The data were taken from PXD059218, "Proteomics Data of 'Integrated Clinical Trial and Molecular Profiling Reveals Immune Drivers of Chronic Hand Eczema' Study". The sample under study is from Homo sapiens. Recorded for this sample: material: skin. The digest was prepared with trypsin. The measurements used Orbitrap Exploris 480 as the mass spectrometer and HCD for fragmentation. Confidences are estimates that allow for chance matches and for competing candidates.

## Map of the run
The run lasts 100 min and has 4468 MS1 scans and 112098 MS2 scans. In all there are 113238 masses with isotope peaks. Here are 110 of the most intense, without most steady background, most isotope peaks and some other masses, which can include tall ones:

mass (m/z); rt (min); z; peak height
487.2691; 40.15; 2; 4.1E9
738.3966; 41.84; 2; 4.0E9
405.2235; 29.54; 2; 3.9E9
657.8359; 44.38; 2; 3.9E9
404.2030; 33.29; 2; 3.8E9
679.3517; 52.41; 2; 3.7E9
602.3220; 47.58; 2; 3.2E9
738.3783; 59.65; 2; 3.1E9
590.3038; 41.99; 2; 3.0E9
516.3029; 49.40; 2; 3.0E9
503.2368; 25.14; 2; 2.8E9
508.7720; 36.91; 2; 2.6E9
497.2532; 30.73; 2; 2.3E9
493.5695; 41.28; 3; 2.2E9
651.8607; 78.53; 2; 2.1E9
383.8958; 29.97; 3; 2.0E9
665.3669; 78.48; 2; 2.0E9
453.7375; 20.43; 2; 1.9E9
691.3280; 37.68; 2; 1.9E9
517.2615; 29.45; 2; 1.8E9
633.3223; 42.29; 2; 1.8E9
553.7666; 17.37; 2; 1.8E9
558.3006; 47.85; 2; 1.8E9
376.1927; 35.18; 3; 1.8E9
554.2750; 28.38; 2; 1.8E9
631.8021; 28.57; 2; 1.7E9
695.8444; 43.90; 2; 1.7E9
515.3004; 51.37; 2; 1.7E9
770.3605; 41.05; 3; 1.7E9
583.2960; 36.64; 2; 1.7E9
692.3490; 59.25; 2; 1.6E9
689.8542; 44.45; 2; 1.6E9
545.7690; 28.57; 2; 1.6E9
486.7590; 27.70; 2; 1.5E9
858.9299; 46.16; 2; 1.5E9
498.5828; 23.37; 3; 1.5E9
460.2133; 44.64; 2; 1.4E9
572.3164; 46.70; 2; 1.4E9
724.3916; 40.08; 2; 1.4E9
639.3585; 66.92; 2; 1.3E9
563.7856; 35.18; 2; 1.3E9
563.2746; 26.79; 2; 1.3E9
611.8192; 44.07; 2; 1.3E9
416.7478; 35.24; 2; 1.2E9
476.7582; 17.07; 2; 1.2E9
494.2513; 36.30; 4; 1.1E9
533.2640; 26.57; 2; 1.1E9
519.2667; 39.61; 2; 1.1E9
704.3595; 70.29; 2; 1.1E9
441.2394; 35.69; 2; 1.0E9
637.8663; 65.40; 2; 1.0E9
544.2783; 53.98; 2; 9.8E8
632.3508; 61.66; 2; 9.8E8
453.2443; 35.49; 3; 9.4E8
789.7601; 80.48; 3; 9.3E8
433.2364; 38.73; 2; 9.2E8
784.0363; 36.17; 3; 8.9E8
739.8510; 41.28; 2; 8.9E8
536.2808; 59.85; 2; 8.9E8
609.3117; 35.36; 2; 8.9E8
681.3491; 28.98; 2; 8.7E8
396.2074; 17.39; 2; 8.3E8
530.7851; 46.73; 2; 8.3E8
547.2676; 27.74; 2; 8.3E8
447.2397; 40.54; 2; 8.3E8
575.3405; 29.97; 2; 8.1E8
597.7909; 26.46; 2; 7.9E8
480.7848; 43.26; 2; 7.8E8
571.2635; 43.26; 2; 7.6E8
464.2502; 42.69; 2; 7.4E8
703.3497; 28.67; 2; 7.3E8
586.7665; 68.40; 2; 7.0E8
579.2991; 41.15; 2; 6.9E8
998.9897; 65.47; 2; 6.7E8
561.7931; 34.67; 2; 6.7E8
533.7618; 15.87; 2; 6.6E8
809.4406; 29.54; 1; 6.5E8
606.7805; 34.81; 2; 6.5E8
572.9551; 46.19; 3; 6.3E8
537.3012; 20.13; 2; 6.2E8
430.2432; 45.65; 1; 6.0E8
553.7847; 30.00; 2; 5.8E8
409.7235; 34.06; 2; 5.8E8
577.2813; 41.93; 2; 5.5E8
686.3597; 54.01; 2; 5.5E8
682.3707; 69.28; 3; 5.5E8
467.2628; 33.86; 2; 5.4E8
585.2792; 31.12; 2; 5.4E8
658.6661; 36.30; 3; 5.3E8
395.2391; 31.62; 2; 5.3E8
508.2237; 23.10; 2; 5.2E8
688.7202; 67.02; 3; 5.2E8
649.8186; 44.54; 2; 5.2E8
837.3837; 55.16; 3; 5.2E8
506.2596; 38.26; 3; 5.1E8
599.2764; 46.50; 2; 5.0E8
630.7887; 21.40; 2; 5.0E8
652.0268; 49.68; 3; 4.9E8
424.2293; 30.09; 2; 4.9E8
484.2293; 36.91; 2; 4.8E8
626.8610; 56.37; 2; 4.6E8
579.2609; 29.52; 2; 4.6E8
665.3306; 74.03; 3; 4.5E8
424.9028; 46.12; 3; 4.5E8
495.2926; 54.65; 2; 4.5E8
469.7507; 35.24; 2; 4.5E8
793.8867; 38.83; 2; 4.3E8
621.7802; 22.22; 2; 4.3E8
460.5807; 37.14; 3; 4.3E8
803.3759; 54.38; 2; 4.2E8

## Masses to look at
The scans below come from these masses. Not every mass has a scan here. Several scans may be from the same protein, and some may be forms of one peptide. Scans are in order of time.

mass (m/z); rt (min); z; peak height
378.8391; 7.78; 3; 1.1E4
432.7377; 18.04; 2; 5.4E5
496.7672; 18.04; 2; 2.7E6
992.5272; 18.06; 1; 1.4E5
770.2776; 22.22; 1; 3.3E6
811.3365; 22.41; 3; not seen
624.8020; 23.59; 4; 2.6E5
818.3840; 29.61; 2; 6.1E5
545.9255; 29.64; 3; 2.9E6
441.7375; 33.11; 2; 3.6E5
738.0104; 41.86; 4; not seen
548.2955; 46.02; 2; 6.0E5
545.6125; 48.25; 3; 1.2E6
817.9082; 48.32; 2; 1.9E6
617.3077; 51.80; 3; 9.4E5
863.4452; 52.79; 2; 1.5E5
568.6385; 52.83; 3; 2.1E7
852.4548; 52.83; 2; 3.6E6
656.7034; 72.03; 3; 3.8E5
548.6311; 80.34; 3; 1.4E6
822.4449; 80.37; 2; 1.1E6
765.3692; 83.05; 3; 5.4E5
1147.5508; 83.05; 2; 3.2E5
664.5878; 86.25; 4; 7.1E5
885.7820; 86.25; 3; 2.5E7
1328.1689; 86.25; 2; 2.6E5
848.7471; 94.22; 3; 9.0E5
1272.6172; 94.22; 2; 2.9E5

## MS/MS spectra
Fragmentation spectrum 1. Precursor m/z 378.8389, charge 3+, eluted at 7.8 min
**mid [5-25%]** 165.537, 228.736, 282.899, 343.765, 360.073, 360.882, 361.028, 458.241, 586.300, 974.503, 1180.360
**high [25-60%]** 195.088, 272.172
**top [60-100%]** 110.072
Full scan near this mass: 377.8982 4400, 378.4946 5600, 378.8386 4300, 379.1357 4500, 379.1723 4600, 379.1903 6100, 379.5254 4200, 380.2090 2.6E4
Peak assignments: 272.172 (y2+)
Possible peptides:
  ESGADGASTSPR (0.60)

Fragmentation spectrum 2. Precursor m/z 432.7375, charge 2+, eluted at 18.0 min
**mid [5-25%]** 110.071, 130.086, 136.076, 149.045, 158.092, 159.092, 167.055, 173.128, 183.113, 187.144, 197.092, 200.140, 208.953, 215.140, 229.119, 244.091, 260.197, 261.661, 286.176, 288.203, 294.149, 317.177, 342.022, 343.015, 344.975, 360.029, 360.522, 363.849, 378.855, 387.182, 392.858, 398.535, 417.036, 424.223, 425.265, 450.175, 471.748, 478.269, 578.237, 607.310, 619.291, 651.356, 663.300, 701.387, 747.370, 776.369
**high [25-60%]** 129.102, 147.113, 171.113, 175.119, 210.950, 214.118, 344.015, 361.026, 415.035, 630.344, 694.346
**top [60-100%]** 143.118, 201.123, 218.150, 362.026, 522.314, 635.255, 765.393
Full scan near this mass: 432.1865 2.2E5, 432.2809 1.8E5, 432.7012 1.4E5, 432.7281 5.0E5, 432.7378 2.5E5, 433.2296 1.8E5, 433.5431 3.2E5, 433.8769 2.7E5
Peak assignments: 110.071 (imm. H), 158.092 (y1-NH3+), 175.119 (y1+), 197.092 (b2-NH3+), 214.118 (b2+), 261.661 (y4++), 288.203 (y2+), 317.177 (y5-H2O++), 424.223 (parent-NH3++), 425.265 (y3+), 522.314 (y4+), 651.356 (y5+), 765.393 (y6+)
Possible peptides:
  VNEPHIR (0.99)

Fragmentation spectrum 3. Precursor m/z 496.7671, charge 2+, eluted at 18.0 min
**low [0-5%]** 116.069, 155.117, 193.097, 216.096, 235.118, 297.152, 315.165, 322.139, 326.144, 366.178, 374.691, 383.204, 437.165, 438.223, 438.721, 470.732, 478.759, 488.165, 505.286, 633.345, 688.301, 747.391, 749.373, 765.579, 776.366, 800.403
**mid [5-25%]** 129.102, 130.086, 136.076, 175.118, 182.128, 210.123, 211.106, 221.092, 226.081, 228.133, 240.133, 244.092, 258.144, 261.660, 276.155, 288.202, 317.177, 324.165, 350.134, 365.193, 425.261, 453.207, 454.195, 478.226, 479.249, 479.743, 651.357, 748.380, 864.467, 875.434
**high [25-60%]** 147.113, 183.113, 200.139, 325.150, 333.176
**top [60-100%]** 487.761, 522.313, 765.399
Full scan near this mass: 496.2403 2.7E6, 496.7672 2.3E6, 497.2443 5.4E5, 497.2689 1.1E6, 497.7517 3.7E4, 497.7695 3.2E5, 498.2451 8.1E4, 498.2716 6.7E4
Compared with scan 2, the neutral mass is about 128.06 Da heavier. The two peak together, so the shorter may have broken off the longer in the ion source. Shared peaks include that scan's y1+, y2+, y3+, y4+, y4++, y5+ and y6+.
Peak assignments: 175.118 (y1+), 200.139 (a2+), 210.123 (b2-H2O+), 211.106 (b2-NH3+), 216.096 (internal NE-CO), 226.081 (internal NE-H2O), 228.133 (b2+), 235.118 (internal PH), 244.092 (internal NE), 261.660 (y4++), 288.202 (y2+), 317.177 (y5-H2O++), 324.165 (b3-H2O+), 325.150 (b3-NH3+), 374.691 (y6-NH3++), 383.204 (y6++), 425.261 (y3+), 453.207 (b4-H2O+), 454.195 (b4-NH3+), 487.761 (parent-H2O++), 505.286 (y4-NH3+), 522.313 (y4+), 633.345 (y5-H2O+), 651.357 (y5+), 688.301 (b6-NH3+), 747.391 (y6-H2O+), 765.399 (y6+), 800.403 (b7-H2O+), 864.467 (y7+)
Possible peptides:
  QVNEPHIR (0.99)

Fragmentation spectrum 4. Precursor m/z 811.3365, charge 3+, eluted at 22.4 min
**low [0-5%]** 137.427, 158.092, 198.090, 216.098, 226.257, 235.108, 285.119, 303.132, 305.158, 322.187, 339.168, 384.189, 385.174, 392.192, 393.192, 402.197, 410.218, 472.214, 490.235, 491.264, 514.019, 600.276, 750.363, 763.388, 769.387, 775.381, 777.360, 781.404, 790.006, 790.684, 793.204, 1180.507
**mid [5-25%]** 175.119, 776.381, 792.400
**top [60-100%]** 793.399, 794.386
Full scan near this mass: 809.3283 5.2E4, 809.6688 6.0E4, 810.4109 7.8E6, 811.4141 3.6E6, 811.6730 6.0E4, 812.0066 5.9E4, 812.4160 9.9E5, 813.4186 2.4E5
Peak assignments: nothing assigned
Possible peptides: none found

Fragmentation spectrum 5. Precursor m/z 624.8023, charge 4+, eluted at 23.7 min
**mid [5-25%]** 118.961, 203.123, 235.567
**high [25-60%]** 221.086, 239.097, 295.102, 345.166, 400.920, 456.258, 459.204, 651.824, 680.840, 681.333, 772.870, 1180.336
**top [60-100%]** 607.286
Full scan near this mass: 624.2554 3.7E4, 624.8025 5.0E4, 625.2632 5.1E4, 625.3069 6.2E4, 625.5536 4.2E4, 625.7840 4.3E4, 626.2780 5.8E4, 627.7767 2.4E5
Peak assignments: 456.258 (y4+), 680.840 (y13++), 681.333 (b6+), 772.870 (y15++)
Possible peptides:
  EPRPNSSPSPSPGQASETPHPRPS (0.60)

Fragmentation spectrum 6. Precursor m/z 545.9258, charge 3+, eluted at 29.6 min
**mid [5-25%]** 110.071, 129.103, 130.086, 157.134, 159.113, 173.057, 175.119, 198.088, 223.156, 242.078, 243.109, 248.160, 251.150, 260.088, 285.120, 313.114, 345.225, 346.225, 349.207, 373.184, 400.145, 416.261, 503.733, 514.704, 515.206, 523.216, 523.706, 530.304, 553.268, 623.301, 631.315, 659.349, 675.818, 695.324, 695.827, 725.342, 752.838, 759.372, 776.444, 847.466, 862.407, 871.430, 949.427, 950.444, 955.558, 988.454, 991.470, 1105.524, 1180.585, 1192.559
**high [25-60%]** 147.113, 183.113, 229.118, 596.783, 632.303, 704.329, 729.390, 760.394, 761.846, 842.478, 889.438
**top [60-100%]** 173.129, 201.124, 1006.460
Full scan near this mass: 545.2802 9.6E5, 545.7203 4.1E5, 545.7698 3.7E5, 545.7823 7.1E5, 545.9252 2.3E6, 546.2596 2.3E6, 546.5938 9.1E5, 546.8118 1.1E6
Peak assignments: 110.071 (imm. H), 129.103 (y1-H2O+), 130.086 (y1-NH3+), 147.113 (y1+), 173.057 (internal DG), 201.124 (a2+), 229.118 (b2+), 242.078 (internal DGS-H2O), 248.160 (y2+), 260.088 (internal DGS), 349.207 (y3+), 503.733 (y9++), 553.268 (y10++), 596.783 (y11++), 623.301 (y12-H2O++), 632.303 (y12++), 675.818 (y13++), 695.324 (y14-H2O++), 695.827 (y14-H2O++ 13C), 704.329 (y14++), 725.342 (y6+), 752.838 (y15-H2O++), 761.846 (y15++), 862.407 (y7+), 988.454 (y9-H2O+), 1006.460 (y9+), 1105.524 (y10+), 1192.559 (y11+)
Possible peptides:
  LDGSASVGSHNFDTTK (0.99)

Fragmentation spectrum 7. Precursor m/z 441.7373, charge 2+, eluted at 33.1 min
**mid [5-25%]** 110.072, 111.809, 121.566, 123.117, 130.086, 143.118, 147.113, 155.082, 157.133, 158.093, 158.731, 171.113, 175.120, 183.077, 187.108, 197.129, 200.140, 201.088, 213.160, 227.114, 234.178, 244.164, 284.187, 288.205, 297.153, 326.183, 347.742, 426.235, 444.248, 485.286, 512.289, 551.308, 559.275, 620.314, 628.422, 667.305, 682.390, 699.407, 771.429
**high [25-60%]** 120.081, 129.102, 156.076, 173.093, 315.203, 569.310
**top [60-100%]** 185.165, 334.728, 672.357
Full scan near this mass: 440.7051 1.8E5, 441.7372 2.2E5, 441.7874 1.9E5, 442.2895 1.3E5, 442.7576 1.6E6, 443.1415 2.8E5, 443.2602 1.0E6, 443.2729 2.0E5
Peak assignments: 110.072 (imm. H), 156.076 (y1+), 173.093 (a2+), 183.077 (b2-H2O+), 201.088 (b2+), 227.114 (y2+), 326.183 (y3+), 512.289 (y5+), 569.310 (y6+), 682.390 (y7+)
Possible peptides:
  EALGSVVAH (0.99)

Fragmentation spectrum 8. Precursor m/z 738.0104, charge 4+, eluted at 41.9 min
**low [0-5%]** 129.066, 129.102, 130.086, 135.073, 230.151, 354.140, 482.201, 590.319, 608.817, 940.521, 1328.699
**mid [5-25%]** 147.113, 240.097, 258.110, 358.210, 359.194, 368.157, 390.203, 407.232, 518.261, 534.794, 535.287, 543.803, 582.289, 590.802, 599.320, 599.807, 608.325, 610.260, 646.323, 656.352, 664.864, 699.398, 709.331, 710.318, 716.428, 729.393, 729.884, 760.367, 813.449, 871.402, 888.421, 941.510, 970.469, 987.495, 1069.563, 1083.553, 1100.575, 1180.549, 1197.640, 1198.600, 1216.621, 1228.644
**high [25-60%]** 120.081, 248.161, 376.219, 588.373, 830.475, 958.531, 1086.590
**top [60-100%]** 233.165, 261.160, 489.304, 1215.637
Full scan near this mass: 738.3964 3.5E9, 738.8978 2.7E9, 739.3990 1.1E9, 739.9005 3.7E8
Peak assignments: nothing assigned
Possible peptides: not identified
Some peaks fit a peptide that may have been co-isolated: FLEQQNQVLQTK [z=2] - 147.113 (y1+), 248.161 (y2+), 261.160 (b2+), 376.219 (y3+), 390.203 (b3+), 489.304 (y4+), 518.261 (b4+), 588.373 (y5+), 646.323 (b5+), 716.428 (y6+), 760.367 (b6+), 830.475 (y7+), 888.421 (b7+), 958.531 (y8+), 987.495 (b8+), 1086.590 (y9+), 1100.575 (b9+), 1215.637 (y10+)

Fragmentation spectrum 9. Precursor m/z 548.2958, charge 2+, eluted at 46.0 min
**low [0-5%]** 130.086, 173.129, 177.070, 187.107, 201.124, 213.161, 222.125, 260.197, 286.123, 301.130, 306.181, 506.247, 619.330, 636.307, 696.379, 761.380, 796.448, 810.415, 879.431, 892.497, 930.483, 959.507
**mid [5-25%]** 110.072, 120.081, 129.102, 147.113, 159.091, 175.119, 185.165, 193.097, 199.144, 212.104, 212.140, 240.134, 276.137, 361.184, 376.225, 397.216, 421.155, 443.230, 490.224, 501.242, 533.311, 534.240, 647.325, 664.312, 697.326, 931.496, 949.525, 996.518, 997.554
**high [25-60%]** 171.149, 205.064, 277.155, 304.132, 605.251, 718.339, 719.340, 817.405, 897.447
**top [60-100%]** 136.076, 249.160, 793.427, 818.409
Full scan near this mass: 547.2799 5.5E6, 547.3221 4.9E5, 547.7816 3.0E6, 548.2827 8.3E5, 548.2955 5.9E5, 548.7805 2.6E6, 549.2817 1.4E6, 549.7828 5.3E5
Peak assignments: 110.072 (imm. H), 129.102 (y1-H2O+), 130.086 (y1-NH3+), 136.076 (imm. Y), 147.113 (y1+), 171.149 (a2+), 199.144 (b2+), 697.326 (y5+), 810.415 (y6+), 879.431 (y7-H2O+), 897.447 (y7+), 996.518 (y8+)
Possible peptides:
  VVSLYHYSK (0.90)

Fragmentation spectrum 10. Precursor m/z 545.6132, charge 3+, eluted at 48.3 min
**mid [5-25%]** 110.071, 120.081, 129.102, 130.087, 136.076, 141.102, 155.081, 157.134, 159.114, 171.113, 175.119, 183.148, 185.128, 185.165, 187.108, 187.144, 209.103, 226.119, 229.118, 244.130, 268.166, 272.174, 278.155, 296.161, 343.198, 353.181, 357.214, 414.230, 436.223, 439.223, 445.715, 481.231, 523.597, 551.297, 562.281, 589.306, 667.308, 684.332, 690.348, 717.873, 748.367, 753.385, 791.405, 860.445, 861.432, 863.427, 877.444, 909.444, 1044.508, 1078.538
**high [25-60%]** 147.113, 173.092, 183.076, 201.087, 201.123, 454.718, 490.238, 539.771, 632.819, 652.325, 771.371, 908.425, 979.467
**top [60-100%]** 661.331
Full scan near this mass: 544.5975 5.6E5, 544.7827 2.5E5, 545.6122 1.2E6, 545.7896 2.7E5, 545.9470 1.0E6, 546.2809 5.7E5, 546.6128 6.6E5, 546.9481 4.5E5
Compared with scan 7, the neutral mass is about 752.36 Da heavier. The peaks in common include scan 7's b2+. Shifted by that mass: scan 7's y1+ to 908.425 (y8+ here), y2+ to 979.467 (y9+ here), y3+ to 1078.538 (y10+ here).
Peak assignments: 110.071 (imm. H), 120.081 (imm. F), 129.102 (y1-H2O+), 130.087 (y1-NH3+), 147.113 (y1+), 157.134 (internal AL-CO), 159.114 (internal SV-CO), 171.113 (internal LG), 173.092 (a2+), 183.076 (b2-H2O+), 185.128 (internal AL), 187.108 (internal SV), 201.087 (b2+), 209.103 (internal AH), 226.119 (internal GSV-H2O), 244.130 (internal GSV), 278.155 (y2+), 296.161 (b3-H2O+), 343.198 (internal GSVV), 353.181 (b4-H2O+), 357.214 (internal LGSV), 436.223 (y4+), 445.715 (y8-H2O++), 454.718 (y8++), 481.231 (y9-H2O++), 490.238 (y9++), 539.771 (y10++), 589.306 (y11++), 632.819 (y12++), 652.325 (y13-H2O++), 661.331 (y13++), 667.308 (y6-NH3+), 684.332 (y6+), 717.873 (y14++), 753.385 (y15++), 771.371 (y7+), 908.425 (y8+), 979.467 (y9+), 1078.538 (y10+)
Possible peptides:
  EALGSVVAHSTFSAMK (0.99)

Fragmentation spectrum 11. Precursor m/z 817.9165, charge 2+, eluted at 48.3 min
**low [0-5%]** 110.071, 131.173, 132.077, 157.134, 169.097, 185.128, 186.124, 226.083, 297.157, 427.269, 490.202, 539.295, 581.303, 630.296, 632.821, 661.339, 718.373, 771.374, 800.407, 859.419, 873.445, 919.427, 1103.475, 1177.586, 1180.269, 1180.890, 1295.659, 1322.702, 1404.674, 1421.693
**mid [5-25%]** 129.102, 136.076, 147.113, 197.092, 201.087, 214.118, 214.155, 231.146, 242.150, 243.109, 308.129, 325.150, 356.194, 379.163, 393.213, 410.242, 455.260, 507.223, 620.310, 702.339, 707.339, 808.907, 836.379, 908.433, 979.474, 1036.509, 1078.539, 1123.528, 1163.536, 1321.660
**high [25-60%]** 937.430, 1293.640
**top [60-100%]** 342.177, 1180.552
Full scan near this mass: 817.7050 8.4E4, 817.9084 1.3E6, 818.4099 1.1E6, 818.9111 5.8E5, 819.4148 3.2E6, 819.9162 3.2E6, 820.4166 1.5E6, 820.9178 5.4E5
Same neutral mass as scan 10, at another charge and at about the same time. The peaks in common include that scan's b2+, y1+, y7+, y8+, y9+, y10+, y12++ and y13++.
Peak assignments: 110.071 (imm. H), 129.102 (y1-H2O+), 147.113 (y1+), 201.087 (b2+), 632.821 (y12++), 661.339 (y13++), 771.374 (y7+), 808.907 (parent-H2O++), 908.433 (y8+), 979.474 (y9+), 1078.539 (y10+), 1177.586 (y11+), 1321.660 (y13+)
Possible peptides:
  EALGSVVAHSTFSAMK (0.90)

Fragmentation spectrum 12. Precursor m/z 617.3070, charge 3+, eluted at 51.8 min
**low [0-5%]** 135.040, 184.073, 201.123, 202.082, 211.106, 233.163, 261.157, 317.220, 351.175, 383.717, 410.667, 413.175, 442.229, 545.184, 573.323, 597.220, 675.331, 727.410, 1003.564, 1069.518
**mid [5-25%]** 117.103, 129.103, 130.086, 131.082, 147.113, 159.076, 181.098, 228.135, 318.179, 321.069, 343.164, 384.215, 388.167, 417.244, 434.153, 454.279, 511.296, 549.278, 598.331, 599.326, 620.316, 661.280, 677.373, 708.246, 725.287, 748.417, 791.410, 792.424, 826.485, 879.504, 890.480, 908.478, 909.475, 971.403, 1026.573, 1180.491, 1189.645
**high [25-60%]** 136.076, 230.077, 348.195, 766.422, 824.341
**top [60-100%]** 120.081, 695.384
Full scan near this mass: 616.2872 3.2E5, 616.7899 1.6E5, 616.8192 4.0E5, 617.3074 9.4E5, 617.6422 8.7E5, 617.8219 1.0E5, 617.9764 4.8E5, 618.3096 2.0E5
Peak assignments: 120.081 (imm. F), 129.103 (y1-H2O+), 130.086 (y1-NH3+), 136.076 (imm. Y), 147.113 (y1+), 211.106 (b2-NH3+), 228.135 (b2+), 317.220 (y3+), 321.069 (internal C[Carbamidomethyl]C[Carbamidomethyl]), 348.195 (y7++), 383.717 (y8++), 388.167 (b3+), 434.153 (internal C[Carbamidomethyl]C[Carbamidomethyl]L), 454.279 (y4+), 511.296 (y5+), 549.278 (internal PSGHGL), 597.220 (internal C[Carbamidomethyl]C[Carbamidomethyl]LY), 598.331 (y6+), 661.280 (b5+), 677.373 (y7-H2O+), 695.384 (y7+), 748.417 (y8-H2O+), 766.422 (y8+), 824.341 (b6+), 879.504 (y9+), 971.403 (b7+), 1026.573 (y10+), 1189.645 (y11+)
Possible peptides:
  VQC[Carbamidomethyl]C[Carbamidomethyl]LYFIAPSGHGLK (0.99)

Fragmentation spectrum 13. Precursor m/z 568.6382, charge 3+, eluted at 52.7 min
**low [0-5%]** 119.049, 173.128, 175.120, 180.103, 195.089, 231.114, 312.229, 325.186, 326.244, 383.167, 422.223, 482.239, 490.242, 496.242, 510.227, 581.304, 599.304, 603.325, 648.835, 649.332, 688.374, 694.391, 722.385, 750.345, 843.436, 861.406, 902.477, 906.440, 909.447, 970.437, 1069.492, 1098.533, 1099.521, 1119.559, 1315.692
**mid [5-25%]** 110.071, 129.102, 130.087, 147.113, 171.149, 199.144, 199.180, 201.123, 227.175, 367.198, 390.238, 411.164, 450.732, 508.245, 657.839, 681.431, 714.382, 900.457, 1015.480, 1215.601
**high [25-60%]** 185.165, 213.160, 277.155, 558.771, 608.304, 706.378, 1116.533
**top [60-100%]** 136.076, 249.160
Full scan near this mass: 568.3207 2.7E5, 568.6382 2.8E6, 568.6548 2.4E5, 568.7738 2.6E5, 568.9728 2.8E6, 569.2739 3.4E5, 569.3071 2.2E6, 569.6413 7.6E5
Peak assignments: 110.071 (imm. H), 129.102 (y1-H2O+), 130.087 (y1-NH3+), 136.076 (imm. Y), 147.113 (y1+), 171.149 (internal VV-CO), 173.128 (internal VT-CO), 185.165 (internal IV-CO), 195.089 (internal GH), 199.144 (internal VV), 199.180 (internal LI-CO), 201.123 (internal VT), 213.160 (internal IV), 227.175 (internal LI), 249.160 (a2+), 277.155 (b2+), 312.229 (internal IVV), 326.244 (internal LIV), 367.198 (y3+), 390.238 (b3+), 411.164 (internal TDGH), 422.223 (y7++), 450.732 (y8++), 496.242 (y4+), 508.245 (y9++), 558.771 (y10++), 599.304 (y11-H2O++), 608.304 (y11++), 648.835 (y12-H2O++), 649.332 (y12-NH3++), 657.839 (y12++), 688.374 (y6-H2O+), 706.378 (y6+), 714.382 (y13++), 843.436 (y7+), 900.457 (y8+), 1015.480 (y9+), 1116.533 (y10+), 1215.601 (y11+)
Possible peptides:
  YLIVVTDGHPLEGYK (0.99)

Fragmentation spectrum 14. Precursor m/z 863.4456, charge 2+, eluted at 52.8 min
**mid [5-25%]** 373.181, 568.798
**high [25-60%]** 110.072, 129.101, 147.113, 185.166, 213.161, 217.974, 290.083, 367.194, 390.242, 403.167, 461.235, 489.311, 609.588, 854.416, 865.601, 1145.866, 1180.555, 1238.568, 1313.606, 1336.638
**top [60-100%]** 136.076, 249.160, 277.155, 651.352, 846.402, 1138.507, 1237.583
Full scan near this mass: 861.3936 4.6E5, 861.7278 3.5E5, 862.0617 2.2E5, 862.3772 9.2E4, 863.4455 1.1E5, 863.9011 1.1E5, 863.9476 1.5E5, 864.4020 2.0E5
Peak assignments: 110.072 (imm. H), 129.101 (y1-H2O+), 136.076 (imm. Y), 147.113 (y1+), 185.166 (internal IV-CO), 213.161 (internal IV), 249.160 (a2+), 277.155 (b2+), 367.194 (y3+), 390.242 (b3+), 489.311 (b4+), 1138.507 (y10+), 1237.583 (y11+), 1336.638 (y12+)
Possible peptides:
  YLIVVTDGHPLEGYK, carrying a sodium ion in place of a proton (+21.982 Da) at an undetermined site (0.40)

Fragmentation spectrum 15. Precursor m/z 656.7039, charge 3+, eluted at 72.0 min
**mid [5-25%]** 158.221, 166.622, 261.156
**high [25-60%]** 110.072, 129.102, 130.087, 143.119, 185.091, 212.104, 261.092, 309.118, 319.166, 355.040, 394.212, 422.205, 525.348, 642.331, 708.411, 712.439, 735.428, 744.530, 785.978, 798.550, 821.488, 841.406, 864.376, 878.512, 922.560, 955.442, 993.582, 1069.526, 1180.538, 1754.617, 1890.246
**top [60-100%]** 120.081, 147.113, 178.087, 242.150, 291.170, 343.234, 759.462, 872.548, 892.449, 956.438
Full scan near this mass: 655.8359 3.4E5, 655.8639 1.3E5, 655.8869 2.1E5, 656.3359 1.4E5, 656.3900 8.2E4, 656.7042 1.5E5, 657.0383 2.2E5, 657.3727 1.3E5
Peak assignments: 110.072 (imm. H), 120.081 (imm. F), 129.102 (y1-H2O+), 130.087 (y1-NH3+), 147.113 (y1+), 185.091 (a2+), 309.118 (b3-H2O+), 343.234 (y3+), 642.331 (b11++), 712.439 (y12++), 785.978 (y13++), 798.550 (y7+), 821.488 (y14++), 878.512 (y15++)
Possible peptides:
  DPNAFLFDHLLTLKPVK (0.99)

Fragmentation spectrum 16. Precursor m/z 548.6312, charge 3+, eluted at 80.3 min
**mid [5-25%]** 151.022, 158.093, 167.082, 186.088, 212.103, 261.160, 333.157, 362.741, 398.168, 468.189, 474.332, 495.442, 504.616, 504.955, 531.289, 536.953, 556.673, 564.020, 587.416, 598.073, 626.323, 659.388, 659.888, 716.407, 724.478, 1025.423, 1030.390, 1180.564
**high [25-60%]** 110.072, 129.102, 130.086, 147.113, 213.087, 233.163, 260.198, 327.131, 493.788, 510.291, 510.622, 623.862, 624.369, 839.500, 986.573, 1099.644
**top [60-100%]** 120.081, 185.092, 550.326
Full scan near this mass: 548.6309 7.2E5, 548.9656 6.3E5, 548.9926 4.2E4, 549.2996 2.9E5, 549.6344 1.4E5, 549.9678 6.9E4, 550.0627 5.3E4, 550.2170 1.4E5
Compared with scan 15, this peptide measures about 324.22 Da lighter. The peaks in common include that scan's y1+. Shifted by that mass, divided by the ion's charge: scan 15's y7+ to 474.332 (y4+ here), y12++ to 550.326 (y9++ here), y13++ to 623.862 (y10++ here), y14++ to 659.388 (y11++ here), y15++ to 716.407 (y12++ here).
Peak assignments: 110.072 (imm. H), 120.081 (imm. F), 129.102 (y1-H2O+), 130.086 (y1-NH3+), 147.113 (y1+), 158.093 (internal NA-CO), 185.092 (a2+), 186.088 (internal NA), 212.103 (internal PN), 213.087 (b2+), 233.163 (internal FL-CO), 260.198 (y2+), 261.160 (internal FL), 327.131 (b3+), 333.157 (internal NAF), 362.741 (y6++), 398.168 (b4+), 474.332 (y4+), 493.788 (y8++), 510.291 (y13+++), 510.622 (y13+++ 13C), 550.326 (y9++), 587.416 (y5+), 623.862 (y10++), 624.369 (y10++ 13C), 659.388 (y11++), 659.888 (y11++ 13C), 716.407 (y12++), 724.478 (y6+), 839.500 (y7+), 986.573 (y8+), 1099.644 (y9+)
Possible peptides:
  DPNAFLFDHLLTLK (0.99)

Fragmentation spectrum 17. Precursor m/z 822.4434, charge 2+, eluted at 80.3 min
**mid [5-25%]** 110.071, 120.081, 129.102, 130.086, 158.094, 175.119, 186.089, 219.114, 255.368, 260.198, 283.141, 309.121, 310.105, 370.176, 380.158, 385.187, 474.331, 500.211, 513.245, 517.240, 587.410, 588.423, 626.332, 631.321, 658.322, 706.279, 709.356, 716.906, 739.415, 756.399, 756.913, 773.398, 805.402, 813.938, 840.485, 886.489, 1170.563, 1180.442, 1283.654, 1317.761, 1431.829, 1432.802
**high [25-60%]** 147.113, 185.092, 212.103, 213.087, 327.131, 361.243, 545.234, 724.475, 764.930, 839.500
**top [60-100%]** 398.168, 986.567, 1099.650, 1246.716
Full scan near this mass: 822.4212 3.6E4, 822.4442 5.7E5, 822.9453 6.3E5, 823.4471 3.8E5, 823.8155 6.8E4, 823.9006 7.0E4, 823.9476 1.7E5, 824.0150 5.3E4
The same neutral mass as scan 16, at another charge and at about the same time. The peaks in common include that scan's y1+, y2+, y4+, y5+, y6+, y7+, y8+ and y9+.
Peak assignments: 110.071 (imm. H), 120.081 (imm. F), 129.102 (y1-H2O+), 130.086 (y1-NH3+), 147.113 (y1+), 158.094 (internal NA-CO), 185.092 (a2+), 186.089 (internal NA), 212.103 (internal PN), 213.087 (b2+), 219.114 (internal AF), 260.198 (y2+), 283.141 (internal PNA), 309.121 (b3-H2O+), 310.105 (b3-NH3+), 327.131 (b3+), 361.243 (y3+), 380.158 (b4-H2O+), 398.168 (b4+), 474.331 (y4+), 513.245 (internal LFDH), 517.240 (a5+), 545.234 (b5+), 587.410 (y5+), 658.322 (b6+), 724.475 (y6+), 764.930 (y13++), 805.402 (b7+), 813.938 (parent-NH3++), 839.500 (y7+), 986.567 (y8+), 1099.650 (y9+), 1170.563 (b10+), 1246.716 (y10+), 1283.654 (b11+), 1317.761 (y11+)
Possible peptides:
  DPNAFLFDHLLTLK (0.99)

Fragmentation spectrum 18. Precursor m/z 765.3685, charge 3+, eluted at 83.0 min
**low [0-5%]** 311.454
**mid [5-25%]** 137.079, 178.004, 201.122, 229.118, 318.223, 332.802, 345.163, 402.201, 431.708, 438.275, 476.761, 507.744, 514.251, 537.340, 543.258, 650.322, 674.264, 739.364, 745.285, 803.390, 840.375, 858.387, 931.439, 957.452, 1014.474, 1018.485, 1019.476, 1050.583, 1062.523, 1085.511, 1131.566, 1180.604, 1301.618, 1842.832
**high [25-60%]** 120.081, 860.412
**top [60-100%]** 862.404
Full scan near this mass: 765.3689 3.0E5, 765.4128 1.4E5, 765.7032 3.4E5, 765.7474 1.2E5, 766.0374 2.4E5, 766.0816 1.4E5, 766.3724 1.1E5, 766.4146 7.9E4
Peak assignments: 120.081 (imm. F), 201.122 (internal SL), 431.708 (y7++), 650.322 (y5+), 674.264 (internal PWC[Carbamidomethyl]ET), 840.375 (b7-H2O+), 858.387 (b7+), 862.404 (y7+), 957.452 (b8+), 1014.474 (b9+), 1062.523 (y9+), 1085.511 (b10+)
Possible peptides:
  APWC[Carbamidomethyl]ETIVGAFSLPDQYSPR (0.90)
Likely interfering peptide: VEEGVPQVLVLISAGPSSDEIR [z=3] - 229.118 (b2+), 514.251 (b5+), 739.364 (b7+), 803.390 (y7+), 860.412 (y8+), 1018.485 (y10+), 1050.583 (b10+), 1131.566 (y11+)

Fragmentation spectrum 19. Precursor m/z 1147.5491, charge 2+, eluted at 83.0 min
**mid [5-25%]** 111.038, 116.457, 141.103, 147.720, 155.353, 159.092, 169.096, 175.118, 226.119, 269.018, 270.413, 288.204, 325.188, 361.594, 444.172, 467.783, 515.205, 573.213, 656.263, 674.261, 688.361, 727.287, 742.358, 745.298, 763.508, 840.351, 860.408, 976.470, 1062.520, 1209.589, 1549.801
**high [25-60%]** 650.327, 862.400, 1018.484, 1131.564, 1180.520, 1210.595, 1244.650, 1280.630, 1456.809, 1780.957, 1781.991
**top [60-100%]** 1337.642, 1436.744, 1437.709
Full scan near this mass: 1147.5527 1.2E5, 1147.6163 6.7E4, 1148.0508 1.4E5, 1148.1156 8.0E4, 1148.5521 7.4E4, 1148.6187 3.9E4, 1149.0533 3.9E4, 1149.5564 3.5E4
Same neutral mass as scan 18, at another charge and at about the same time. Recurring here: scan 18's y5+, y7+ and y9+.
Peak assignments: 141.103 (a2+), 159.092 (imm. W), 169.096 (b2+), 175.118 (y1+), 444.172 (internal PWC[Carbamidomethyl]), 515.205 (b4+), 573.213 (internal PWC[Carbamidomethyl]E), 650.327 (y5+), 674.261 (internal PWC[Carbamidomethyl]ET), 727.287 (b6-H2O+), 745.298 (b6+), 862.400 (y7+), 1062.520 (y9+), 1209.589 (y10+), 1210.595 (y10+ 13C), 1280.630 (y11+), 1337.642 (y12+), 1436.744 (y13+), 1549.801 (y14+)
Possible peptides:
  APWC[Carbamidomethyl]ETIVGAFSLPDQYSPR (0.99)
Likely interfering peptide: VEEGVPQVLVLISAGPSSDEIR [z=2] - 288.204 (y2+), 860.408 (y8+), 1018.484 (y10+), 1131.564 (y11+), 1244.650 (y12+)

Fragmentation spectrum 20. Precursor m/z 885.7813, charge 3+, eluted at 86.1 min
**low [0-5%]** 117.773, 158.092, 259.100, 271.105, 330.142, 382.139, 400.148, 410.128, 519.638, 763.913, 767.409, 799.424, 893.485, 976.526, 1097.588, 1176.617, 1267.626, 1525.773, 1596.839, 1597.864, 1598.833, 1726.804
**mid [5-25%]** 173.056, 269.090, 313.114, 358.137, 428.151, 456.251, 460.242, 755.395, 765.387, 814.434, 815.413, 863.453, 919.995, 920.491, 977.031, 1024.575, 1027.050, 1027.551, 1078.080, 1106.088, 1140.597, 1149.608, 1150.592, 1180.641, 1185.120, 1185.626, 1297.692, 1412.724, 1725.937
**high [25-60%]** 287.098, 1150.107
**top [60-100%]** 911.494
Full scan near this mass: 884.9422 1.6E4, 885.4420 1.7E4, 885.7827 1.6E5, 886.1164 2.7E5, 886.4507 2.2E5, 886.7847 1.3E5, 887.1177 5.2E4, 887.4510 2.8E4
Peak assignments: 173.056 (b2+), 259.100 (a3+), 269.090 (b3-H2O+), 287.098 (b3+), 330.142 (a4+), 358.137 (b4+), 456.251 (y8++), 460.242 (y4+), 814.434 (y7+), 863.453 (y15++), 893.485 (y8-H2O+), 911.494 (y8+), 919.995 (y16++), 920.491 (y16++ 13C), 976.526 (y17++), 1024.575 (y9+), 1027.050 (y18++), 1027.551 (y18++ 13C), 1097.588 (y20-NH3++), 1106.088 (y20++), 1140.597 (y21-H2O++), 1149.608 (y21++), 1150.107 (y21++ 13C), 1176.617 (y22-NH3++), 1185.120 (y22++), 1185.626 (y22++ 13C), 1297.692 (y11+), 1412.724 (y12+), 1596.839 (y14+), 1726.804 (b17-H2O+)
Possible peptides:
  DGNASGTTLLEALDC[Carbamidomethyl]ILPPTRPTDK (0.99)

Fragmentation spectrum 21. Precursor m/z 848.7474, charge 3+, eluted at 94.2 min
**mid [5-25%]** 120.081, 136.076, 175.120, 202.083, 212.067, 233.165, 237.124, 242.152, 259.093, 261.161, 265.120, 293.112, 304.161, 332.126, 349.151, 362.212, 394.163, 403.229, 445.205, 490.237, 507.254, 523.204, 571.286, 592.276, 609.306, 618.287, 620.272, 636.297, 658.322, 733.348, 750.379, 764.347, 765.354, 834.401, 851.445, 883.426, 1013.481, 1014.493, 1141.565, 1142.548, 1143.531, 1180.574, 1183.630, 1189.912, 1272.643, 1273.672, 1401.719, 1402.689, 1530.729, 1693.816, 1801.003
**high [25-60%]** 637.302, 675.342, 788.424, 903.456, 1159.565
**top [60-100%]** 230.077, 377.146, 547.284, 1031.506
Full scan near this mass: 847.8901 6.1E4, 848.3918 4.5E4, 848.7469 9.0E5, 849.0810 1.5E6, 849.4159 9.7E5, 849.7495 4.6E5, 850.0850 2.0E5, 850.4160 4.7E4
Peak assignments: 120.081 (imm. F), 136.076 (imm. Y), 175.120 (y1+), 202.083 (a2+), 212.067 (b2-H2O+), 230.077 (b2+), 233.165 (internal FL-CO), 237.124 (y4-NH3++), 242.152 (internal LQ), 259.093 (internal EE), 261.161 (internal FL), 265.120 (internal TY), 293.112 (internal YE), 304.161 (y2+), 349.151 (a3+), 377.146 (b3+), 394.163 (internal TYE), 403.229 (y3+), 490.237 (b4+), 507.254 (y9-H2O++), 523.204 (internal TYEE), 547.284 (y5+), 571.286 (y10-H2O++), 609.306 (a5+), 620.272 (b5-NH3+), 637.302 (b5+), 658.322 (y6-NH3+), 675.342 (y6+), 733.348 (b6-NH3+), 750.379 (b6+), 788.424 (y7+), 834.401 (b7-NH3+), 851.445 (b7+), 903.456 (y8+), 1013.481 (y9-H2O+), 1014.493 (b8+), 1031.506 (y9+), 1141.565 (y10-H2O+), 1142.548 (y10-NH3+), 1143.531 (b9+), 1159.565 (y10+), 1272.643 (y11+), 1401.719 (y12+), 1530.729 (y13+), 1693.816 (y14+)
Possible peptides:
  DNFLFITYEELQQDLQGSVER (0.99)

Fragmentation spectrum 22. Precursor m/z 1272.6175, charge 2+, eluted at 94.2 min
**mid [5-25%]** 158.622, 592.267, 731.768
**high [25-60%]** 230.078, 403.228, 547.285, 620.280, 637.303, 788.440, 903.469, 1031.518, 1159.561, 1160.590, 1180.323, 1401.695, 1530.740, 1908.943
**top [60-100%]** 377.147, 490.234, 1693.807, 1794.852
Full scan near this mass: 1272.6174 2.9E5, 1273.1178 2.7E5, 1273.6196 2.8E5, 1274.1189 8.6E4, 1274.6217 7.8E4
The same neutral mass as scan 21, in a different charge state and at about the same time. The peaks in common include that scan's y5+, y7+, y8+, y9+, y10+, y12+, y13+ and y14+.
Peak assignments: 230.078 (b2+), 377.147 (b3+), 403.228 (y3+), 490.234 (b4+), 547.285 (y5+), 620.280 (b5-NH3+), 637.303 (b5+), 788.440 (y7+), 903.469 (y8+), 1031.518 (y9+), 1159.561 (y10+), 1401.695 (y12+), 1530.740 (y13+), 1693.807 (y14+), 1794.852 (y15+)
Possible peptides:
  DNFLFITYEELQQDLQGSVER (0.99)

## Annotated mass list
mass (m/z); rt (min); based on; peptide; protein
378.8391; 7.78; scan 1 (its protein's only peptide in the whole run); ESGADGASTSPR (uncertain); TADA3, if the peptide is right (rests on one peptide)
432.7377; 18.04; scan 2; VNEPHIR; COL6A1
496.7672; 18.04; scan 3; QVNEPHIR; COL6A1
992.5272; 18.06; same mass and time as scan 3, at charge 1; QVNEPHIR; COL6A1
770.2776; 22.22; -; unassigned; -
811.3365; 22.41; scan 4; unassigned; -
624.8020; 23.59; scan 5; EPRPNSSPSPSPGQASETPHPRPS (uncertain); SULT2B1, if the peptide is right
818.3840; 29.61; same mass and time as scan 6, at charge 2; LDGSASVGSHNFDTTK; COL6A1
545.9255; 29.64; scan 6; LDGSASVGSHNFDTTK; COL6A1
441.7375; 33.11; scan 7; EALGSVVAH; SULT2B1
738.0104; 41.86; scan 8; unassigned; -
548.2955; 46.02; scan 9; VVSLYHYSK; SULT2B1
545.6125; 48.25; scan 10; EALGSVVAHSTFSAMK; SULT2B1
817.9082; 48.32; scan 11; EALGSVVAHSTFSAMK; SULT2B1
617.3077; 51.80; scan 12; VQC[Carbamidomethyl]C[Carbamidomethyl]LYFIAPSGHGLK; SEPTIN7
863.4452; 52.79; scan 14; YLIVVTDGHPLEGYK with a sodium ion in place of a proton (+21.982 Da); the site is not settled (only a guess); COL6A1, if the peptide is right
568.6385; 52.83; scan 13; YLIVVTDGHPLEGYK; COL6A1
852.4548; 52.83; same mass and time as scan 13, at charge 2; YLIVVTDGHPLEGYK; COL6A1
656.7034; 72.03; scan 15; DPNAFLFDHLLTLKPVK; EIF3M
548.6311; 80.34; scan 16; DPNAFLFDHLLTLK; EIF3M
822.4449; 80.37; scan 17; DPNAFLFDHLLTLK; EIF3M
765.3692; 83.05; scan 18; APWC[Carbamidomethyl]ETIVGAFSLPDQYSPR; SULT2B1
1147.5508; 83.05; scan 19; APWC[Carbamidomethyl]ETIVGAFSLPDQYSPR; SULT2B1
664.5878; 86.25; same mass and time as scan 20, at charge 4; DGNASGTTLLEALDC[Carbamidomethyl]ILPPTRPTDK; EEF1A1 (or a close relative)
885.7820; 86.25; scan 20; DGNASGTTLLEALDC[Carbamidomethyl]ILPPTRPTDK; EEF1A1 (or a close relative)
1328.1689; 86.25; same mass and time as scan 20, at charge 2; DGNASGTTLLEALDC[Carbamidomethyl]ILPPTRPTDK; EEF1A1 (or a close relative)
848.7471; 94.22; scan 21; DNFLFITYEELQQDLQGSVER; SULT2B1
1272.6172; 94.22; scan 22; DNFLFITYEELQQDLQGSVER; SULT2B1

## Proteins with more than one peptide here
- Scans 2, 3, 6 and 13: 4 peptides of Collagen alpha-1(VI) chain (COL6A1, P12109). These scans cover residues 152-166, 834-849 and 977-984 of its 1028 residues. Scan 14 may belong here too.
- Scans 7, 9, 10, 11, 18, 19, 21 and 22: 5 peptides of Sulfotransferase 2B1 (SULT2B1, O00204). These scans cover residues 101-120, 153-161, 203-223 and 235-250 of its 365 residues. Scan 5 may belong here too.
- Scans 15, 16 and 17: 2 peptides of Eukaryotic translation initiation factor 3 subunit M (EIF3M, Q7L2H7). These scans cover residues 214-230 of its 374 residues.